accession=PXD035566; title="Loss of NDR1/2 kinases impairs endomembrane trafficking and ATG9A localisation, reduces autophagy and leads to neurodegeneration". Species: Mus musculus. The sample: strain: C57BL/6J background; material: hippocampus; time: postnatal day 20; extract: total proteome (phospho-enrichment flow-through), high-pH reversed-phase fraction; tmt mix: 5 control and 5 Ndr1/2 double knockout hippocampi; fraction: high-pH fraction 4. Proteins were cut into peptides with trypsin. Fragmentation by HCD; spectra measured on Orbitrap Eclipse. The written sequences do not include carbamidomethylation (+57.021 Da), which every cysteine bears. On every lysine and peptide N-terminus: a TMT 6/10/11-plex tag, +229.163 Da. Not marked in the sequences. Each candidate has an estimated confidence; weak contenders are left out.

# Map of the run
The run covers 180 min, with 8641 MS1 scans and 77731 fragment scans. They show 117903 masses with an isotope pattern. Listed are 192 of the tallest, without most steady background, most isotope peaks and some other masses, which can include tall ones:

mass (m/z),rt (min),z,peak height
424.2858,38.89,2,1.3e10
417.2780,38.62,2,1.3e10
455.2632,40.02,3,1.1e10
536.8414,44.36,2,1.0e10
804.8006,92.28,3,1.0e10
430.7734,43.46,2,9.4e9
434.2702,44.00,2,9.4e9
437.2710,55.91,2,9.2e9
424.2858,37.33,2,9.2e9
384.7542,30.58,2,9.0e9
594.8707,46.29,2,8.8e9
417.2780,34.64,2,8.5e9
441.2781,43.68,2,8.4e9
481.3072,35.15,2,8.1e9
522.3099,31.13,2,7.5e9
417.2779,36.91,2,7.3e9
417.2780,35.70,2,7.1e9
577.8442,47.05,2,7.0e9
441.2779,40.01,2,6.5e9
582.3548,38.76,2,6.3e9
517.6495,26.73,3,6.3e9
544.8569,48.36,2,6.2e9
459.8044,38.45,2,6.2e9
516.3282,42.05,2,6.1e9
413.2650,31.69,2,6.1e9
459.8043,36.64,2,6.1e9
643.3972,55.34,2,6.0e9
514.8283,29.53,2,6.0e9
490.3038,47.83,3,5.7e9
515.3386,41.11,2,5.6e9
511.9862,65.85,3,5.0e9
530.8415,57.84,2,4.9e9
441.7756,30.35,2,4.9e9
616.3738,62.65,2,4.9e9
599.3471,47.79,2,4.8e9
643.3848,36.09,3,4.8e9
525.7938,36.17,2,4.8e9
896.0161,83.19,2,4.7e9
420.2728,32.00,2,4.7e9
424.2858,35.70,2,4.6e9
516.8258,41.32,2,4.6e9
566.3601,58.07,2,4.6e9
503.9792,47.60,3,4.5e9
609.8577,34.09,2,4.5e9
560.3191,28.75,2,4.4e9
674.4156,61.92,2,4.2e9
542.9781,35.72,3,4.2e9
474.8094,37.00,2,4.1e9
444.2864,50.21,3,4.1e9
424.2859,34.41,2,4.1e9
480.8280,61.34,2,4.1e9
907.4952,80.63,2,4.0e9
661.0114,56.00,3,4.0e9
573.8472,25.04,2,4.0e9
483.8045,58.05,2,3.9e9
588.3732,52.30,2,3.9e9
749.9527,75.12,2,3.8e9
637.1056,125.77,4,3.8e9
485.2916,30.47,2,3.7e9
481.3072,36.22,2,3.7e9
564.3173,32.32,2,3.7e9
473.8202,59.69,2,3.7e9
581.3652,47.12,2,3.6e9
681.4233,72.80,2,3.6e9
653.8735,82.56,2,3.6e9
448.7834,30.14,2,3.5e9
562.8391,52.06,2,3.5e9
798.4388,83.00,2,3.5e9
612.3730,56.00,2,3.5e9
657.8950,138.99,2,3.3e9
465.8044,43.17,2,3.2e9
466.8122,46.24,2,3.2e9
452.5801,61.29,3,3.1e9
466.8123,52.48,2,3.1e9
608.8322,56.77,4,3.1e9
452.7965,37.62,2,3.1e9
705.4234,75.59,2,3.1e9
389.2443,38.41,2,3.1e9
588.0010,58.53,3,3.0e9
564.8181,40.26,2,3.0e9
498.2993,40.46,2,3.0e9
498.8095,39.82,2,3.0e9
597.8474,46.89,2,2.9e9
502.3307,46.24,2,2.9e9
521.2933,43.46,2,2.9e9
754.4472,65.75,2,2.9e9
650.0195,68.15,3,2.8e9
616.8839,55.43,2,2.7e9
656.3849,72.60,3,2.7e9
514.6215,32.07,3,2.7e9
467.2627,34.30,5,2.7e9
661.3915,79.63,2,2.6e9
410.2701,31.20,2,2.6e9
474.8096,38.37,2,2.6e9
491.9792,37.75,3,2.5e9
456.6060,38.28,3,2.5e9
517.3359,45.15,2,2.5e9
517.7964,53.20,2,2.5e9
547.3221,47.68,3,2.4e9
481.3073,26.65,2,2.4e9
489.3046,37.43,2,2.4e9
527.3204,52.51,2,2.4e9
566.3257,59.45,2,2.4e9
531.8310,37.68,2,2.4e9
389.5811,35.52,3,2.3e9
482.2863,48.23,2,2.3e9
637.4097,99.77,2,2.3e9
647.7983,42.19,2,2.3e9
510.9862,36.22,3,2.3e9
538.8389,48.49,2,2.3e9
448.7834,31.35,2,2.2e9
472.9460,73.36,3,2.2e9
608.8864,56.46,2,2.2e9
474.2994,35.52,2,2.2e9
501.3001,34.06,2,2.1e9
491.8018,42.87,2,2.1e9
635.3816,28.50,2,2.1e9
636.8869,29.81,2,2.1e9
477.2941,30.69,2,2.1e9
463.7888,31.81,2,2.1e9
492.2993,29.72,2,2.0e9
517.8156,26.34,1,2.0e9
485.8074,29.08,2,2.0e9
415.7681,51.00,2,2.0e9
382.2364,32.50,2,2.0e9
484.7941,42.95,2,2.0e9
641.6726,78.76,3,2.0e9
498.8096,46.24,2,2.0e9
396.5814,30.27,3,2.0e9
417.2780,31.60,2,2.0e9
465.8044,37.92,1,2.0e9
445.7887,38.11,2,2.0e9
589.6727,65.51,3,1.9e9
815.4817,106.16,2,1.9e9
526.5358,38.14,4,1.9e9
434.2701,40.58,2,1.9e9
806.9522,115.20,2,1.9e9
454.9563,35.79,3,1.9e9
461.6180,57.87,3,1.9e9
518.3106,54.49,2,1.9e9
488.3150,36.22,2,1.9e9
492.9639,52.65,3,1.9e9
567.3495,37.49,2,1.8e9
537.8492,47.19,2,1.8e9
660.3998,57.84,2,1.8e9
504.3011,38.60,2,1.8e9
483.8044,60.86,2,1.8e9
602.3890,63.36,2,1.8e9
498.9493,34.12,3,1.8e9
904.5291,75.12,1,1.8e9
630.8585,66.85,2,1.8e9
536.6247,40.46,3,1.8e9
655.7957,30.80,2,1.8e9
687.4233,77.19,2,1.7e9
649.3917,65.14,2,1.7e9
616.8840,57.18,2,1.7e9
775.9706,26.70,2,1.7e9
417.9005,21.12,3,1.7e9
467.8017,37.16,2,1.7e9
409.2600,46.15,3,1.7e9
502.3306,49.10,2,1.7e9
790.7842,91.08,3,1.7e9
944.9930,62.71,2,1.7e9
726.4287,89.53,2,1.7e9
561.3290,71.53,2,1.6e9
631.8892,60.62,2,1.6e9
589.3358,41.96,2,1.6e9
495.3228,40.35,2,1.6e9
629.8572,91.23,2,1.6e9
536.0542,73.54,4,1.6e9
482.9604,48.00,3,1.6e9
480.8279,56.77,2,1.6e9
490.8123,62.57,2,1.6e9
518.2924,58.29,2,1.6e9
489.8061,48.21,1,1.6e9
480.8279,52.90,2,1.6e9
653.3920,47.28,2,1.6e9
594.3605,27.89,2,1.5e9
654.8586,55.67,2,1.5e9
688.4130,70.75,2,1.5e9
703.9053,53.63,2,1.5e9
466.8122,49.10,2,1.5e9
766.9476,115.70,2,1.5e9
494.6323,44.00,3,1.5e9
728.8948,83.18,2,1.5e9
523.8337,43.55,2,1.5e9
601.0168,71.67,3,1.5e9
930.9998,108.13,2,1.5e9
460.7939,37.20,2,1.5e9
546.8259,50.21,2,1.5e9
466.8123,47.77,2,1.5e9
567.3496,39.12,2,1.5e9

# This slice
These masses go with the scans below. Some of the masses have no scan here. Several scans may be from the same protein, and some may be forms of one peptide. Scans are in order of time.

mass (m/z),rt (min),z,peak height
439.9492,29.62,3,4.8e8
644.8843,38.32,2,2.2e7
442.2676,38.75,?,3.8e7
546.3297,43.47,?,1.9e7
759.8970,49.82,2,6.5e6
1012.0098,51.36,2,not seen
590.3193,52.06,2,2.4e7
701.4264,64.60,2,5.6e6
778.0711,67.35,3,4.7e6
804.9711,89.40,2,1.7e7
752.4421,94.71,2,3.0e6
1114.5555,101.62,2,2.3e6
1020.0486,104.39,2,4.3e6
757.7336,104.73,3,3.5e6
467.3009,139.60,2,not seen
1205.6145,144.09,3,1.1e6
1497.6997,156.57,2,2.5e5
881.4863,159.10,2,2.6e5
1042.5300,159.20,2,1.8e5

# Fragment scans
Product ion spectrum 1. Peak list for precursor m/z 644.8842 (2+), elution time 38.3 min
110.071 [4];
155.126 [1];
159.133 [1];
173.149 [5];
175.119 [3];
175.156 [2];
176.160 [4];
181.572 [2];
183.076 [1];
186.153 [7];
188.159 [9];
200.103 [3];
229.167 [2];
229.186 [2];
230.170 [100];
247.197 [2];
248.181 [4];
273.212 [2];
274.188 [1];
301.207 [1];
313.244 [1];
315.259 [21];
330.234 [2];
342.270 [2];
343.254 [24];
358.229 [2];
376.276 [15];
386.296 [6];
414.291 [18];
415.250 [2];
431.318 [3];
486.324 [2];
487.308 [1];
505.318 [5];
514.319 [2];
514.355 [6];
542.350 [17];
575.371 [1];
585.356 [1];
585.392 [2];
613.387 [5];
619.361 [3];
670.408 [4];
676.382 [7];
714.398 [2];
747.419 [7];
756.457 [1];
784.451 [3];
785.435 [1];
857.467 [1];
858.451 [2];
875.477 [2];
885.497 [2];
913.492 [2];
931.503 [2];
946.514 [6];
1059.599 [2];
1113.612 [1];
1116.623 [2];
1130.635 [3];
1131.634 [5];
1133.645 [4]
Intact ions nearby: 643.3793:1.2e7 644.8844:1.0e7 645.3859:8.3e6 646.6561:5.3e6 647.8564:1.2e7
Ion assignments: {"y1+ +K": 376.276, "y2+ +E": 505.318, "y3+ +N": 619.361, "y4+ +G": 676.382, "y5+ +A": 747.419, "y6+ +Q": 875.477, "y7+ +A": 946.514, "b1+ +L": 343.254, "b2+ +A": 414.291, "b3+ +Q": 542.350, "b4+ +A": 613.387, "b5+ +G": 670.408, "b6+ +N": 784.451, "b7+ +E": 913.492, "y2-H2O+": 487.308, "y6-H2O+": 857.467, "y6-NH3+": 858.451, "a1+": 315.259, "a2+": 386.296, "a3+": 514.355, "a4+": 585.392, "a6+": 756.457, "a7+": 885.497, "internal AQ": 200.103, "intact tag": 230.170}
Best match: LAQAGNEK
Probability correct: 99%
Protein: Exportin-7 (Xpo7, Q9EPK7)

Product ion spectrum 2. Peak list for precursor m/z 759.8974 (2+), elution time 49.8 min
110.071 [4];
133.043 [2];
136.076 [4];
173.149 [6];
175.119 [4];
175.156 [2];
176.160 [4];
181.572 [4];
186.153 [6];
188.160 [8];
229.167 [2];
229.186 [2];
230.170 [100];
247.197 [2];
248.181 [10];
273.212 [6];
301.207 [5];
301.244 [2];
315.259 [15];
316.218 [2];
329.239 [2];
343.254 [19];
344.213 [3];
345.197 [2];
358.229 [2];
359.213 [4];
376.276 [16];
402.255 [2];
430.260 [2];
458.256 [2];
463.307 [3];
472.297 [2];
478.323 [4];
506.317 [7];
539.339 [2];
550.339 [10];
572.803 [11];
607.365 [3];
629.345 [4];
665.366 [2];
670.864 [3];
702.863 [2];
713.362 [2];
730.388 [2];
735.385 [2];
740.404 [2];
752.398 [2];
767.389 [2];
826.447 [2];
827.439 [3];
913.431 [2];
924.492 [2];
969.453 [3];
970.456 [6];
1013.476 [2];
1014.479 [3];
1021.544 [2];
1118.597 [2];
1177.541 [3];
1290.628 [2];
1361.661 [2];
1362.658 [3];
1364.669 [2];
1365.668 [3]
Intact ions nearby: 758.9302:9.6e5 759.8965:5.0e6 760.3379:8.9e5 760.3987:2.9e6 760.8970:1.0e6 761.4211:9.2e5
Ion assignments: {"y1+ +K": 376.276, "y2+ +S": 463.307, "y3+ +S": 550.339, "y4+ +D": 665.366, "y5+ +S": 752.398, "y7+ +TC": 1013.476, "b1+ +L": 343.254, "b2+ +Y": 506.317, "b3+ +T": 607.365, "b4+ +C": 767.389, "b6+ +SD": 969.453, "a1+": 315.259, "a2+": 478.323, "immonium C(cam)": 133.043, "immonium Y": 136.076, "intact tag": 230.170}
Best match: LYTCSDSSK
Probability correct: 99%
Protein: Voltage-dependent L-type calcium channel subunit alpha-1C (Cacna1c, Q01815)

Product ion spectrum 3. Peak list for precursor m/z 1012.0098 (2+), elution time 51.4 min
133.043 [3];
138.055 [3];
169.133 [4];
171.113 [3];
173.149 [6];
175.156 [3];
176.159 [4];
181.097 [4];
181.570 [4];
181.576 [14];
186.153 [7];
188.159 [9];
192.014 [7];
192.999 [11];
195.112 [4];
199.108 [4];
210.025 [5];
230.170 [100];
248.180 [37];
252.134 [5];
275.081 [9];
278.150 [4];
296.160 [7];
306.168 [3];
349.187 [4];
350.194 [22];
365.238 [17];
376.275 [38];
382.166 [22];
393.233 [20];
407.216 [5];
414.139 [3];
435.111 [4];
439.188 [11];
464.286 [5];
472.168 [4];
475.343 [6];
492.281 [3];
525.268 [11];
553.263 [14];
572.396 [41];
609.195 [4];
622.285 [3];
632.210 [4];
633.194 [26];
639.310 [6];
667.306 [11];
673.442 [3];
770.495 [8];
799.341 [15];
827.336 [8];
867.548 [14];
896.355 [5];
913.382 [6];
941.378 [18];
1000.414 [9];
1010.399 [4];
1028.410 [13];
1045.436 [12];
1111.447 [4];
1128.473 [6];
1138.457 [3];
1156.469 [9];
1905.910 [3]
Ion assignments: {"y1+ +K": 376.275, "y2+ +V": 475.343, "y3+ +P": 572.396, "y4+ +T": 673.442, "y5+ +P": 770.495, "y6+ +P": 867.548, "b1+ +Y": 393.233, "b2+ +C": 553.263, "b3+ +N": 667.306, "b4+ +C": 827.336, "b5+ +N": 941.378, "b6+ +S": 1028.410, "b7+ +Q": 1156.469, "b6-H2O+": 1010.399, "b7-H2O+": 1138.457, "a1+": 365.238, "a2+": 525.268, "a3+": 639.310, "a4+": 799.341, "a5+": 913.382, "a6+": 1000.414, "a7+": 1128.473, "internal PPT-H2O": 278.150, "internal PPT": 296.160, "internal CNC": 435.111, "internal PPTPV": 492.281, "immonium C(cam)": 133.043, "intact tag": 230.170}
Best match: YCNCNSQPPTPVK
Probability correct: 99%
Protein: Phosphofurin acidic cluster sorting protein 2 (Pacs2, Q3V3Q7)

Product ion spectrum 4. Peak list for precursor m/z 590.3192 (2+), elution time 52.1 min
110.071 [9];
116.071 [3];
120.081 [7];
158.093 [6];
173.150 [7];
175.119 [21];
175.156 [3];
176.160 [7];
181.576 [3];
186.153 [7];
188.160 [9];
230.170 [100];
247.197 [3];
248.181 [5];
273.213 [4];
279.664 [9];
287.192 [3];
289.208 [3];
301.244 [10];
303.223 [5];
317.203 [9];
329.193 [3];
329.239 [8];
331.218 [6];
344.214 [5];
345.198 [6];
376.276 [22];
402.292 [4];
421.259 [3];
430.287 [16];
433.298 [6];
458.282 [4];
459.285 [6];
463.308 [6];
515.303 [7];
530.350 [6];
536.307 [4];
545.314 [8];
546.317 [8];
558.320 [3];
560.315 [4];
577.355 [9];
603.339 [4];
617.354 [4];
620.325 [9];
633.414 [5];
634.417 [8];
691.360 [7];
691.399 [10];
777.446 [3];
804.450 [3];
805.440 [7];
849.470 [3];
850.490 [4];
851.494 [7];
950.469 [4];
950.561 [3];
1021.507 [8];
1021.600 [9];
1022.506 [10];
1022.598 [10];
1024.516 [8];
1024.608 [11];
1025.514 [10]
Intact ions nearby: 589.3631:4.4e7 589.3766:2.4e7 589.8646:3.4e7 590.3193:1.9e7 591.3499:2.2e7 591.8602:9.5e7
Ion assignments: {"y1+ +R": 175.119, "b1+ +S": 317.203, "b2+ +L": 430.287, "b3+ +F": 577.355, "b4+ +N": 691.399, "b5+ +N": 805.440, "y1-NH3+": 158.093, "a1+": 289.208, "a2+": 402.292, "a5+": 777.446, "immonium F": 120.081, "intact tag": 230.170}
Best match: SLFNNAER
Probability correct: 99%
Protein: Exportin-7 (Xpo7, Q9EPK7)

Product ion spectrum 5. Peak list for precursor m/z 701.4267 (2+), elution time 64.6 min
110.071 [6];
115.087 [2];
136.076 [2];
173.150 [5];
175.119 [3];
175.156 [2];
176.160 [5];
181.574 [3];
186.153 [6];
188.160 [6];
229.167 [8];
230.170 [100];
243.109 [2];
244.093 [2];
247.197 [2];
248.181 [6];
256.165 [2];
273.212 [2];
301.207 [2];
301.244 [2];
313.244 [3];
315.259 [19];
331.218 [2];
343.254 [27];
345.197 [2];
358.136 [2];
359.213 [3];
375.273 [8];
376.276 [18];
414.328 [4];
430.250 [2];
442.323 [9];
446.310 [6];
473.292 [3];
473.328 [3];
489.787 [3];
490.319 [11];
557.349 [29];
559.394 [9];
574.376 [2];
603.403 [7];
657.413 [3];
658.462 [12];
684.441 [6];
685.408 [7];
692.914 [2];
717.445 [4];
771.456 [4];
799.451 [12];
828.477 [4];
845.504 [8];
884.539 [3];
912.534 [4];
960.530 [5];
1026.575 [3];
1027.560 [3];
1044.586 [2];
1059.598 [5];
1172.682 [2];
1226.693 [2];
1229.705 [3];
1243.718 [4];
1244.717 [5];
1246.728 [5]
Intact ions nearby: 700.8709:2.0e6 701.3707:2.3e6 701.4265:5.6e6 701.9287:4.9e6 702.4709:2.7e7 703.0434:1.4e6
Ion assignments: {"y1+ +K": 376.276, "y2+ +N": 490.319, "y3+ +L": 603.403, "y4+ +N": 717.445, "y5+ +Q": 845.504, "y6+ +D": 960.530, "y7+ +V": 1059.598, "b1+ +L": 343.254, "b2+ +V": 442.323, "b3+ +D": 557.349, "b4+ +Q": 685.408, "b5+ +N": 799.451, "b6+ +L": 912.534, "b7+ +N": 1026.575, "y2-NH3+": 473.292, "y5-NH3+": 828.477, "a1+": 315.259, "a2+": 414.328, "a4+": 657.413, "a5+": 771.456, "a6+": 884.539, "precursor-NH3++": 692.914, "internal QN": 243.109, "internal DQ": 244.093, "internal DQN": 358.136, "intact tag": 230.170}
Best match: LVDQNLNK
Probability correct: 99%
Protein: SWI/SNF-related matrix-associated actin-dependent regulator of chromatin subfamily A member 5 (Smarca5, Q91ZW3)

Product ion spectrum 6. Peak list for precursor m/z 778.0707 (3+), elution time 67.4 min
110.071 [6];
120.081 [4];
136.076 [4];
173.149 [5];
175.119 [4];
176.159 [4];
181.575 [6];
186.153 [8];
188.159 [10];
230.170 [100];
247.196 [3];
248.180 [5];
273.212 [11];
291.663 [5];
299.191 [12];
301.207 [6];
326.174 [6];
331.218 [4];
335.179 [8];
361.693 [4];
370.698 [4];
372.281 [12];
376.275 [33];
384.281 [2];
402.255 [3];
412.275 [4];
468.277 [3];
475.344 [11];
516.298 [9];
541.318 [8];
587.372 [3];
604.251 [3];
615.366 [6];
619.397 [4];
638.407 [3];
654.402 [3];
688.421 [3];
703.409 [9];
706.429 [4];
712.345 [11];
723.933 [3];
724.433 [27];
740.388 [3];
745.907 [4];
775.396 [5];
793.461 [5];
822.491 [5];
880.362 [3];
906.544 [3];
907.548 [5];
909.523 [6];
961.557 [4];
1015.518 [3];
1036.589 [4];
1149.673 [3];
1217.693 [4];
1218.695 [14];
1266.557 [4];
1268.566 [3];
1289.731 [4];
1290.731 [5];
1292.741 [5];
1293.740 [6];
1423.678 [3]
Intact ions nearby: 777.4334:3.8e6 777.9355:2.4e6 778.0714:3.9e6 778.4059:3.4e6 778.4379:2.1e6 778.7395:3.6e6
Ion assignments: {"y1+ +K": 376.275, "y2+ +V": 475.344, "y3+ +Y": 638.407, "y5+ +PS": 822.491, "y6+ +S": 909.523, "b1+ +A": 301.207, "b2+ +T": 402.255, "b3+ +N": 516.298, "b4+ +V": 615.366, "b5+ +C": 775.396, "b10+": 1423.678, "b10++": 712.345, "b7-NH3+": 1015.518, "a1+": 273.212, "a4+": 587.372, "immonium F": 120.081, "immonium Y": 136.076, "intact tag": 230.170}
Best match: ATNVCTRFEDSPSYVK
Probability correct: 99%
Protein: SWI/SNF-related matrix-associated actin-dependent regulator of chromatin subfamily A member 5 (Smarca5, Q91ZW3)

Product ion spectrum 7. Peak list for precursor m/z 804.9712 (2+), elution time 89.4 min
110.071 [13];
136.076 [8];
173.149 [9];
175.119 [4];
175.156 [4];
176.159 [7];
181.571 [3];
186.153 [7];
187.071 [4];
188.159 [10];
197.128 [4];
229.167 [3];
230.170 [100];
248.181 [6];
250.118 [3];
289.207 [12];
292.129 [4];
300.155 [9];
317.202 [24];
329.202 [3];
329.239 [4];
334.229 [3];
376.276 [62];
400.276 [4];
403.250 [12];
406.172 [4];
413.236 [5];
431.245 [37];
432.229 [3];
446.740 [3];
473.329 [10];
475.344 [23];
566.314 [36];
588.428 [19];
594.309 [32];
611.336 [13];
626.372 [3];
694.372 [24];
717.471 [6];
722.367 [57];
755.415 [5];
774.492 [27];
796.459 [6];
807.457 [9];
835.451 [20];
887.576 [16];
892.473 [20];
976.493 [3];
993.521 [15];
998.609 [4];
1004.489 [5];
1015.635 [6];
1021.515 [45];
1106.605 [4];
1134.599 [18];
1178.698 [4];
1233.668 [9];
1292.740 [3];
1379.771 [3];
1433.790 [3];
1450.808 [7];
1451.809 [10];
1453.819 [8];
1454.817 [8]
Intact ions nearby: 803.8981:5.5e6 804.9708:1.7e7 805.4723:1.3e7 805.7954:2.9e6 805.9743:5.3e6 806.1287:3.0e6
Ion assignments: {"y1+ +K": 376.276, "y2+ +V": 475.344, "y3+ +L": 588.428, "y4+ +E": 717.471, "y5+ +G": 774.492, "y6+ +L": 887.576, "y7+ +Q": 1015.635, "y8+ +Y": 1178.698, "y9+ +N": 1292.740, "b1+ +S": 317.202, "b2+ +N": 431.245, "b3+ +Y": 594.309, "b4+ +Q": 722.367, "b5+ +L": 835.451, "b6+ +G": 892.473, "b7+ +E": 1021.515, "b8+ +L": 1134.599, "b9+ +V": 1233.668, "y7-NH3+": 998.609, "b2-H2O+": 413.236, "b7-NH3+": 1004.489, "a1+": 289.207, "a2+": 403.250, "a3+": 566.314, "a4+": 694.372, "a5+": 807.457, "a7+": 993.521, "a8+": 1106.605, "precursor-NH3++": 796.459, "internal GE": 187.071, "internal YQ": 292.129, "internal LGE": 300.155, "internal NYQ": 406.172, "immonium Y": 136.076, "intact tag": 230.170}
Best match: SNYQLGELVK
Probability correct: 99%
Protein: Exportin-7 (Xpo7, Q9EPK7)

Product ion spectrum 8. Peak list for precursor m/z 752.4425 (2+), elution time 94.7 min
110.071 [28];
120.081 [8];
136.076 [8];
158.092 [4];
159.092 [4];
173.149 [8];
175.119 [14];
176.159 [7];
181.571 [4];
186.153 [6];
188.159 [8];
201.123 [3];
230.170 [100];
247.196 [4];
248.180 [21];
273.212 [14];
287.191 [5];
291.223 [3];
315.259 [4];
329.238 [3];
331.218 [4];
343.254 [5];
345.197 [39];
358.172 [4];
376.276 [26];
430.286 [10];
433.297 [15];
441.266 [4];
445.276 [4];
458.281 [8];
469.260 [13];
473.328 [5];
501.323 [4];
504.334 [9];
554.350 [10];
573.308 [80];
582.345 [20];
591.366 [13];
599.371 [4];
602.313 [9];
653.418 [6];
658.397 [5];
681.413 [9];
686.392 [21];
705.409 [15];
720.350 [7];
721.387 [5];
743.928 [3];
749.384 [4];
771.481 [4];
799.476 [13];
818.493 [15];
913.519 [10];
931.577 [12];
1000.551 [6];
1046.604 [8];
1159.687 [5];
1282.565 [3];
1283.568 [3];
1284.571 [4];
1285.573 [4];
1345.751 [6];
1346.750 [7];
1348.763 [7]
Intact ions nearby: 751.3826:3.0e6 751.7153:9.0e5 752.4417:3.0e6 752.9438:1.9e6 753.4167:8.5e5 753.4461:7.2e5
Ion assignments: {"y1+ +K": 376.276, "y2+ +G": 433.297, "y3+ +A": 504.334, "y4+ +S": 591.366, "y5+ +N": 705.409, "y6+ +L": 818.493, "y7+ +I": 931.577, "y8+ +D": 1046.604, "y9+ +I": 1159.687, "b1+ +D": 345.197, "b2+ +I": 458.281, "b3+ +D": 573.308, "b4+ +I": 686.392, "b5+ +L": 799.476, "b6+ +N": 913.519, "b7+ +S": 1000.551, "a2+": 430.286, "a4+": 658.397, "a5+": 771.481, "precursor-NH3++": 743.928, "intact tag": 230.170}
Best match: DIDILNSAGK
Probability correct: 99%
Protein: SWI/SNF-related matrix-associated actin-dependent regulator of chromatin subfamily A member 5 (Smarca5, Q91ZW3)

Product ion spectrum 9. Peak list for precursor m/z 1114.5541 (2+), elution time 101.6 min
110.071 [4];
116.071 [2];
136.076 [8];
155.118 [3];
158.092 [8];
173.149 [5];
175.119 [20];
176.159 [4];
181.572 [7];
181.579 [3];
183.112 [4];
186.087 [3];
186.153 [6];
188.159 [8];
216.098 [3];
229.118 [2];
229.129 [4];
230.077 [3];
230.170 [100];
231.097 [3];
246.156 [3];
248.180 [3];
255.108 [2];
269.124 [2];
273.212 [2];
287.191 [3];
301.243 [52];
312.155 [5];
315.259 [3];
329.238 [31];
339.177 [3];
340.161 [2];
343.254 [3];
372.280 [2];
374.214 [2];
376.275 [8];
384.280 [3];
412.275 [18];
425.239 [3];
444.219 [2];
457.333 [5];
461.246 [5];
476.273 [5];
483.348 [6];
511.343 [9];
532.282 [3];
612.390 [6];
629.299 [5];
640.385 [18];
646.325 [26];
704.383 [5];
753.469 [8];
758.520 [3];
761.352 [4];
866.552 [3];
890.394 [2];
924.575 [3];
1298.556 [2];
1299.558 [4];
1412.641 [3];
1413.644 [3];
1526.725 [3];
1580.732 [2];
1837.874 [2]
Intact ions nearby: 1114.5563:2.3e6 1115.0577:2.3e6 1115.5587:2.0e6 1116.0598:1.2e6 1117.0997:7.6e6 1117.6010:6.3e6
Ion assignments: {"y1+ +R": 175.119, "y2+ +A": 246.156, "y3+ +Q": 374.214, "y4+ +S": 461.246, "y5+ +A": 532.282, "y6+ +N": 646.325, "y7+ +D": 761.352, "y8+ +E": 890.394, "y12+": 1298.556, "b1+ +V": 329.238, "b2+ +M(ox)": 476.273, "b4+ +VE": 704.383, "y1-NH3+": 158.092, "y2-NH3+": 229.129, "y4-NH3+": 444.219, "y6-NH3+": 629.299, "b2-CH4SO+": 412.275, "b3-CH4SO+": 511.343, "b4-CH4SO+": 640.385, "b5-CH4SO+": 753.469, "b6-CH4SO+": 866.552, "b15-NH3+": 1837.874, "a1+": 301.243, "immonium Y": 136.076, "intact tag": 230.170, "y12+ M+1": 1299.558}
Best match: VM(ox)VELLGSYTEDNASQAR
Probability correct: 99%
Protein: Eukaryotic translation initiation factor 3 subunit M (Eif3m, Q99JX4)

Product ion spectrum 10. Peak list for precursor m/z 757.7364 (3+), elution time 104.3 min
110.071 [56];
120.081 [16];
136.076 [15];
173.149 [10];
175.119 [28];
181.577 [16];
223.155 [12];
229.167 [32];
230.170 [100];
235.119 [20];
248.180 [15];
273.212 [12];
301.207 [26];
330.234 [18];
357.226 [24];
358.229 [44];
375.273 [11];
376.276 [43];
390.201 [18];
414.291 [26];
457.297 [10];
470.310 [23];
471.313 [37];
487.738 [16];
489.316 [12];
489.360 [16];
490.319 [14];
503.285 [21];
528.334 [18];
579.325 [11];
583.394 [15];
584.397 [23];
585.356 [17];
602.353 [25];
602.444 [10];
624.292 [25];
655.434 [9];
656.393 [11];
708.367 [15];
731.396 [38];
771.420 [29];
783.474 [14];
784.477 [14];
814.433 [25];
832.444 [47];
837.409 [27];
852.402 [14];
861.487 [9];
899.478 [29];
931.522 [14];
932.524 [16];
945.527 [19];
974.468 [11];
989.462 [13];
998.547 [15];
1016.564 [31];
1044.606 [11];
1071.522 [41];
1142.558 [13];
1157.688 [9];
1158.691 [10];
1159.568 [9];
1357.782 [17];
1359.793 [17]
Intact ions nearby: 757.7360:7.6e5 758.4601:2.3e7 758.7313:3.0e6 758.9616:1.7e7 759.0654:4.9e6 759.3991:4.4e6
Ion assignments: {"y1+ +R": 175.119, "y4+ +YIQ": 579.325, "y5+ +E": 708.367, "y6+ +E": 837.409, "y7+ +H": 974.468, "y7++": 487.738, "y8+ +P": 1071.522, "y9+ +A": 1142.558, "b1+ +C": 390.201, "b2+ +L": 503.285, "b3+ +V": 602.353, "b4+ +E": 731.396, "b5+ +T": 832.444, "b6+ +L": 945.527, "b7+ +A": 1016.564, "b5-H2O+": 814.433, "b7-H2O+": 998.547, "immonium H": 110.071, "immonium Y": 136.076, "intact tag": 230.170}
Best match: CLVETLALAPHEEYIQR
Probability correct: 99%
Protein: Protein O-mannosyl-transferase TMTC3 (Tmtc3, Q8BRH0)
Apparently also in the isolation window: QLIAELENK (2+, m/z 758.46): y1+ 376.276, b2+ 471.313, y2+ 490.319, b3+ 584.397, b4+ 655.434, b5+ 784.477, y5+ 861.487, y6+ 932.524, y8+ 1158.691

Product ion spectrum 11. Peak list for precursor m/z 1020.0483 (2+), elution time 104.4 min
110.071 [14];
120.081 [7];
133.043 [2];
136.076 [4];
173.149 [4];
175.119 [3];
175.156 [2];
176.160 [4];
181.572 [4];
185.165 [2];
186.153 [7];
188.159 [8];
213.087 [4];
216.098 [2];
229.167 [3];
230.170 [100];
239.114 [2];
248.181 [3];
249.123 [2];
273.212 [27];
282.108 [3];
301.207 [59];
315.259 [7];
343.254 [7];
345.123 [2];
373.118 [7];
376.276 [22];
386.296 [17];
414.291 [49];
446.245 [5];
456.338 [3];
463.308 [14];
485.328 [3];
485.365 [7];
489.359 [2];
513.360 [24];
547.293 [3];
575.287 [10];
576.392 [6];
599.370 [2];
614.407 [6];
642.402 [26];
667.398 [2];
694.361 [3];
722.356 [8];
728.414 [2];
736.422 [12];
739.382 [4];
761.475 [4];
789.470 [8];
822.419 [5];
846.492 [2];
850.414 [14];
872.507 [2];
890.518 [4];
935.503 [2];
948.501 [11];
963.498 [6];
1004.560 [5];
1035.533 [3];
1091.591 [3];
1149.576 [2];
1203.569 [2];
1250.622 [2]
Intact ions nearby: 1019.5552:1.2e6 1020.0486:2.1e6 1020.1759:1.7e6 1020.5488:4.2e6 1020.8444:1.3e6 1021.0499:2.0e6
Ion assignments: {"y1+ +K": 376.276, "y2+ +S": 463.308, "y3+ +L": 576.392, "y4+ +C": 736.422, "y6+ +PD": 948.501, "y7+ +S": 1035.533, "y8+ +N": 1149.576, "y8++": 575.287, "y9+ +T": 1250.622, "b1+ +A": 301.207, "b2+ +L": 414.291, "b3+ +V": 513.360, "b4+ +E": 642.402, "b5+ +F": 789.470, "b6+ +T": 890.518, "b7+ +N": 1004.560, "b8+ +S": 1091.591, "b6-H2O+": 872.507, "a1+": 273.212, "a2+": 386.296, "a3+": 485.365, "a4+": 614.407, "a5+": 761.475, "internal PD": 213.087, "internal TN": 216.098, "internal FT": 249.123, "internal PDC": 373.118, "immonium F": 120.081, "immonium C(cam)": 133.043, "intact tag": 230.170}
Best match: ALVEFTNSPDCLSK
Probability correct: 99%
Protein: Exportin-7 (Xpo7, Q9EPK7)

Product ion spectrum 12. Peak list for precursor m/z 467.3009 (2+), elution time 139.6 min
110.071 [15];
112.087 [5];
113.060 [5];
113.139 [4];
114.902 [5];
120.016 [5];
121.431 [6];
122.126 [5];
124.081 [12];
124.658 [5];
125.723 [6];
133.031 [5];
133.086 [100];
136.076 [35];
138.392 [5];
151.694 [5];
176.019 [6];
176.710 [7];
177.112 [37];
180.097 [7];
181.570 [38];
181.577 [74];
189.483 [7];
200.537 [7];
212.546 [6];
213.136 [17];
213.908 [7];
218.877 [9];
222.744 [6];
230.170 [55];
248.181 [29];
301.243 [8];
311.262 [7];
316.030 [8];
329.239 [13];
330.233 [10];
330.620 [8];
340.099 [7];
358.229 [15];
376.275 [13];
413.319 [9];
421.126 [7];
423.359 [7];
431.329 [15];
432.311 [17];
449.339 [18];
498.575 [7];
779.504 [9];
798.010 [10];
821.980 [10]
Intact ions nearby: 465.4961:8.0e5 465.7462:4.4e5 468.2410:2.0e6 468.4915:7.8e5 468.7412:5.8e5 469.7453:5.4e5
Ion assignments: no ion series assigned
Best match: unknown

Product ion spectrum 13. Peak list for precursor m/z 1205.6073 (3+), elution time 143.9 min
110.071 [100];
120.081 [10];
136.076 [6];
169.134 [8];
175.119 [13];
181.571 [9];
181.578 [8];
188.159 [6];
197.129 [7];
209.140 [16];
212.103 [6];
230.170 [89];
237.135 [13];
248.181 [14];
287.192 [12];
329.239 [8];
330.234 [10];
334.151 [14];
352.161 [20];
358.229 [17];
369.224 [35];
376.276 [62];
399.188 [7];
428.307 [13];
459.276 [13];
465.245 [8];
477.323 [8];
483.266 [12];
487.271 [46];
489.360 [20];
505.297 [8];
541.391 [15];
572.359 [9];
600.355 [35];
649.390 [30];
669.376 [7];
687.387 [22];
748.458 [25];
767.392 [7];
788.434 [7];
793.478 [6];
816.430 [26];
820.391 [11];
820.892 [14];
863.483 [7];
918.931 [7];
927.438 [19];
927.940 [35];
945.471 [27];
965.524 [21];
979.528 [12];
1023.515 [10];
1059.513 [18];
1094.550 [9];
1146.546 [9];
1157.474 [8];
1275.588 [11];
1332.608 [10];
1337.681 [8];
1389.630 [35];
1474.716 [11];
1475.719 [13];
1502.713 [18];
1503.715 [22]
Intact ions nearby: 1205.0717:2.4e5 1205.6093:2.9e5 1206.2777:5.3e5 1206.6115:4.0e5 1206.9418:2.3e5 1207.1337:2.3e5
Ion assignments: {"y1+ +K": 376.276, "y2+ +L": 489.360, "y3+ +C": 649.390, "y4+ +V": 748.458, "y5+ +D": 863.483, "y6+ +C": 1023.515, "y7+ +A": 1094.550, "b1+ +G": 287.192, "b2+ +A": 358.229, "b3+ +E": 487.271, "b4+ +L": 600.355, "b5+ +S": 687.387, "b6+ +E": 816.430, "b7+ +E": 945.471, "b8+ +N": 1059.513, "b9+ +S": 1146.546, "b10+ +E": 1275.588, "b11+ +G": 1332.608, "b12+ +G": 1389.630, "b13+ +L": 1502.713, "b14++ +H": 820.391, "b16++ +VD": 927.438, "b5-H2O+": 669.376, "b16-NH3++": 918.931, "b26-H2O++": 1474.716, "a2+": 330.234, "a3+": 459.276, "a4+": 572.359, "a6+": 788.434, "internal HV-CO": 209.140, "internal HV": 237.135, "internal HVD": 352.161, "internal LHVD": 465.245, "immonium H": 110.071, "intact tag": 230.170, "b14++ M+1": 820.892, "b16++ M+1": 927.940, "b13+ M+1": 1503.715}
Best match: GAELSEENSEGGLHVDLAQIIEACDVCLK
Probability correct: 99%
Protein: Eukaryotic translation initiation factor 3 subunit M (Eif3m, Q99JX4)

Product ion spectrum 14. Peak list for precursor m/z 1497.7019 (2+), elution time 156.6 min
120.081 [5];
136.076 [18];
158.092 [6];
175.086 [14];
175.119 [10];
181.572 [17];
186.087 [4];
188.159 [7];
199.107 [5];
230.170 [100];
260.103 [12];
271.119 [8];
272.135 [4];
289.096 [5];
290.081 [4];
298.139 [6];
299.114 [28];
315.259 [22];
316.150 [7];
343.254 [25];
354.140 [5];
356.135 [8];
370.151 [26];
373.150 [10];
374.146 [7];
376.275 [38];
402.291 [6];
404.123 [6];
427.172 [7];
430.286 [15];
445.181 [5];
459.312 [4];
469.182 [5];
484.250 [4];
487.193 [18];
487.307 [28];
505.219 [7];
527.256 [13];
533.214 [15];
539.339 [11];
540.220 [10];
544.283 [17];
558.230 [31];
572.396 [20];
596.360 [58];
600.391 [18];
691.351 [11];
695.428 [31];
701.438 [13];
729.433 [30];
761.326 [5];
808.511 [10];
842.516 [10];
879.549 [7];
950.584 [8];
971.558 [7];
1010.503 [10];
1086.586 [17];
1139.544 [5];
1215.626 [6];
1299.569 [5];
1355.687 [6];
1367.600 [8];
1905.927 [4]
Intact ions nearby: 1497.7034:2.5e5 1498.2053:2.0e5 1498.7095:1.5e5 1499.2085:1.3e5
Ion assignments: {"y1+ +R": 175.119, "y5+": 544.283, "y6+ +F": 691.351, "y9+ +FAT": 1010.503, "y10+ +E": 1139.544, "y11+ +C": 1299.569, "b1+ +L": 343.254, "b2+ +S": 430.286, "b3+ +G": 487.307, "b4+ +L": 600.391, "b5+ +E": 729.433, "b6+ +L": 842.516, "b7+ +E": 971.558, "b8+ +D": 1086.586, "b9+ +E": 1215.626, "y1-NH3+": 158.092, "y2-NH3+": 272.135, "y5-NH3+": 527.256, "b11-CH4SO+": 1355.687, "a1+": 315.259, "a2+": 402.291, "a3+": 459.312, "a4+": 572.396, "a5+": 701.438, "immonium F": 120.081, "immonium Y": 136.076, "intact tag": 230.170}
Best match: LSGLELEDEGM(ox)YICEFATFPTGNR
Probability correct: 99%
Protein: Nectin-1 (Nectin1, Q9JKF6)

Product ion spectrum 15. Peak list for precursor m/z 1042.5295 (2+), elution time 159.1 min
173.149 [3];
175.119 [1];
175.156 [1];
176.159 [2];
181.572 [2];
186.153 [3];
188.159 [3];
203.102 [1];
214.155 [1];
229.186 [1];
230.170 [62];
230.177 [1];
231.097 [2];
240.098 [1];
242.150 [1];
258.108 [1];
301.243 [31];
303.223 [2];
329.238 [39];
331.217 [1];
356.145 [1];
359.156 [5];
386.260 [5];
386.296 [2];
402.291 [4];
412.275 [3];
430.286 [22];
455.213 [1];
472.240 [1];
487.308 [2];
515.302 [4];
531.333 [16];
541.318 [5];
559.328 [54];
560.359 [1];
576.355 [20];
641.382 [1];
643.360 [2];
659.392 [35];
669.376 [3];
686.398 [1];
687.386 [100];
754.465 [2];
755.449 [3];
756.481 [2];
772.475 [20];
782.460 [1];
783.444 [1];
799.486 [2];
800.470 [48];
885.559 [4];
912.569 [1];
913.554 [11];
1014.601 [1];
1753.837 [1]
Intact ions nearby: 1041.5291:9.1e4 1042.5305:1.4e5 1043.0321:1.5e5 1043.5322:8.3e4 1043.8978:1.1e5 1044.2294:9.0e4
Ion assignments: {"y1+ +R": 175.119, "y14+": 1753.837, "b1+ +T": 331.217, "a1+": 303.223, "intact tag": 230.170}
Best match: TPEEVIEYSAVFWER
Probability correct: 60%
Protein: SWI/SNF-related matrix-associated actin-dependent regulator of chromatin subfamily A member 5 (Smarca5, Q91ZW3), if the peptide is right

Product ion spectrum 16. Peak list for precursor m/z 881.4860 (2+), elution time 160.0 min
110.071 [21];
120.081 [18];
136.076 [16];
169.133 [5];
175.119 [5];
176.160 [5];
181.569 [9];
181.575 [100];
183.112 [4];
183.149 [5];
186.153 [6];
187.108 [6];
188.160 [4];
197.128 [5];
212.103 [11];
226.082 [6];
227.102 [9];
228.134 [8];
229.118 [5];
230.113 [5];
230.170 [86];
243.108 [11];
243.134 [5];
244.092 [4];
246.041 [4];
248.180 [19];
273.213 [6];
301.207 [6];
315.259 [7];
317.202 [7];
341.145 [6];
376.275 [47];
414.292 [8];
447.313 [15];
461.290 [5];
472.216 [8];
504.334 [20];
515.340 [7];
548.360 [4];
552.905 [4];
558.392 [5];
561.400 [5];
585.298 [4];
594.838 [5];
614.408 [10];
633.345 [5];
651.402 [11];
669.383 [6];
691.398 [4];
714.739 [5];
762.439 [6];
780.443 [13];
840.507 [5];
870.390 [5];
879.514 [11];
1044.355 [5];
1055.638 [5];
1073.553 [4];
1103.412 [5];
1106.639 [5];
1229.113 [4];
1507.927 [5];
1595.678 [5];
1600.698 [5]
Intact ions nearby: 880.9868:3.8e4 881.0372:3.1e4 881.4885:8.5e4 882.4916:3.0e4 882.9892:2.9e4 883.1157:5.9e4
Ion assignments: no ion series assigned
Best match: unidentified

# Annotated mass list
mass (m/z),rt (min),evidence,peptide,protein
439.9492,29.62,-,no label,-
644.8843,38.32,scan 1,LAQAGNEK,Xpo7
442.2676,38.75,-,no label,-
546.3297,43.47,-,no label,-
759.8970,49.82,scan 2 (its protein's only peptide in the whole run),LYTCSDSSK,Cacna1c (rests on one peptide)
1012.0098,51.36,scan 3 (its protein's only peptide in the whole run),YCNCNSQPPTPVK,Pacs2 (rests on one peptide)
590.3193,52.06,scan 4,SLFNNAER,Xpo7
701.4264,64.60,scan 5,LVDQNLNK,Smarca5
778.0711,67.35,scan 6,ATNVCTRFEDSPSYVK,Smarca5
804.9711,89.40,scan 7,SNYQLGELVK,Xpo7
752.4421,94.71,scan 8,DIDILNSAGK,Smarca5
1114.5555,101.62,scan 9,VM(ox)VELLGSYTEDNASQAR,Eif3m
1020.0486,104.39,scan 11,ALVEFTNSPDCLSK,Xpo7
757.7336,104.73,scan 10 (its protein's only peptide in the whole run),CLVETLALAPHEEYIQR,Tmtc3 (rests on one peptide)
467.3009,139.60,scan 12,no label,-
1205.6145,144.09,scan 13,GAELSEENSEGGLHVDLAQIIEACDVCLK,Eif3m
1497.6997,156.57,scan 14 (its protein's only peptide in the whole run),LSGLELEDEGM(ox)YICEFATFPTGNR,Nectin1 (rests on one peptide)
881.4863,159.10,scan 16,no label,-
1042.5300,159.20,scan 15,TPEEVIEYSAVFWER (uncertain),"Smarca5, if the peptide is right"

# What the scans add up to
- Scans 1, 4, 7 and 11: 4 peptides of Exportin-7 (Xpo7, Q9EPK7). These scans cover residues 33-46, 293-300, 339-348 and 538-545 of its 1087 residues.
- Scans 5, 6 and 8: 3 peptides of SWI/SNF-related matrix-associated actin-dependent regulator of chromatin subfamily A member 5 (Smarca5, Q91ZW3). These scans cover residues 160-175, 430-439 and 636-643 of its 1051 residues. Scan 15 may belong here too.
- Scans 9 and 13: 2 peptides of Eukaryotic translation initiation factor 3 subunit M (Eif3m, Q99JX4). These scans cover residues 26-54 and 184-201 of its 374 residues.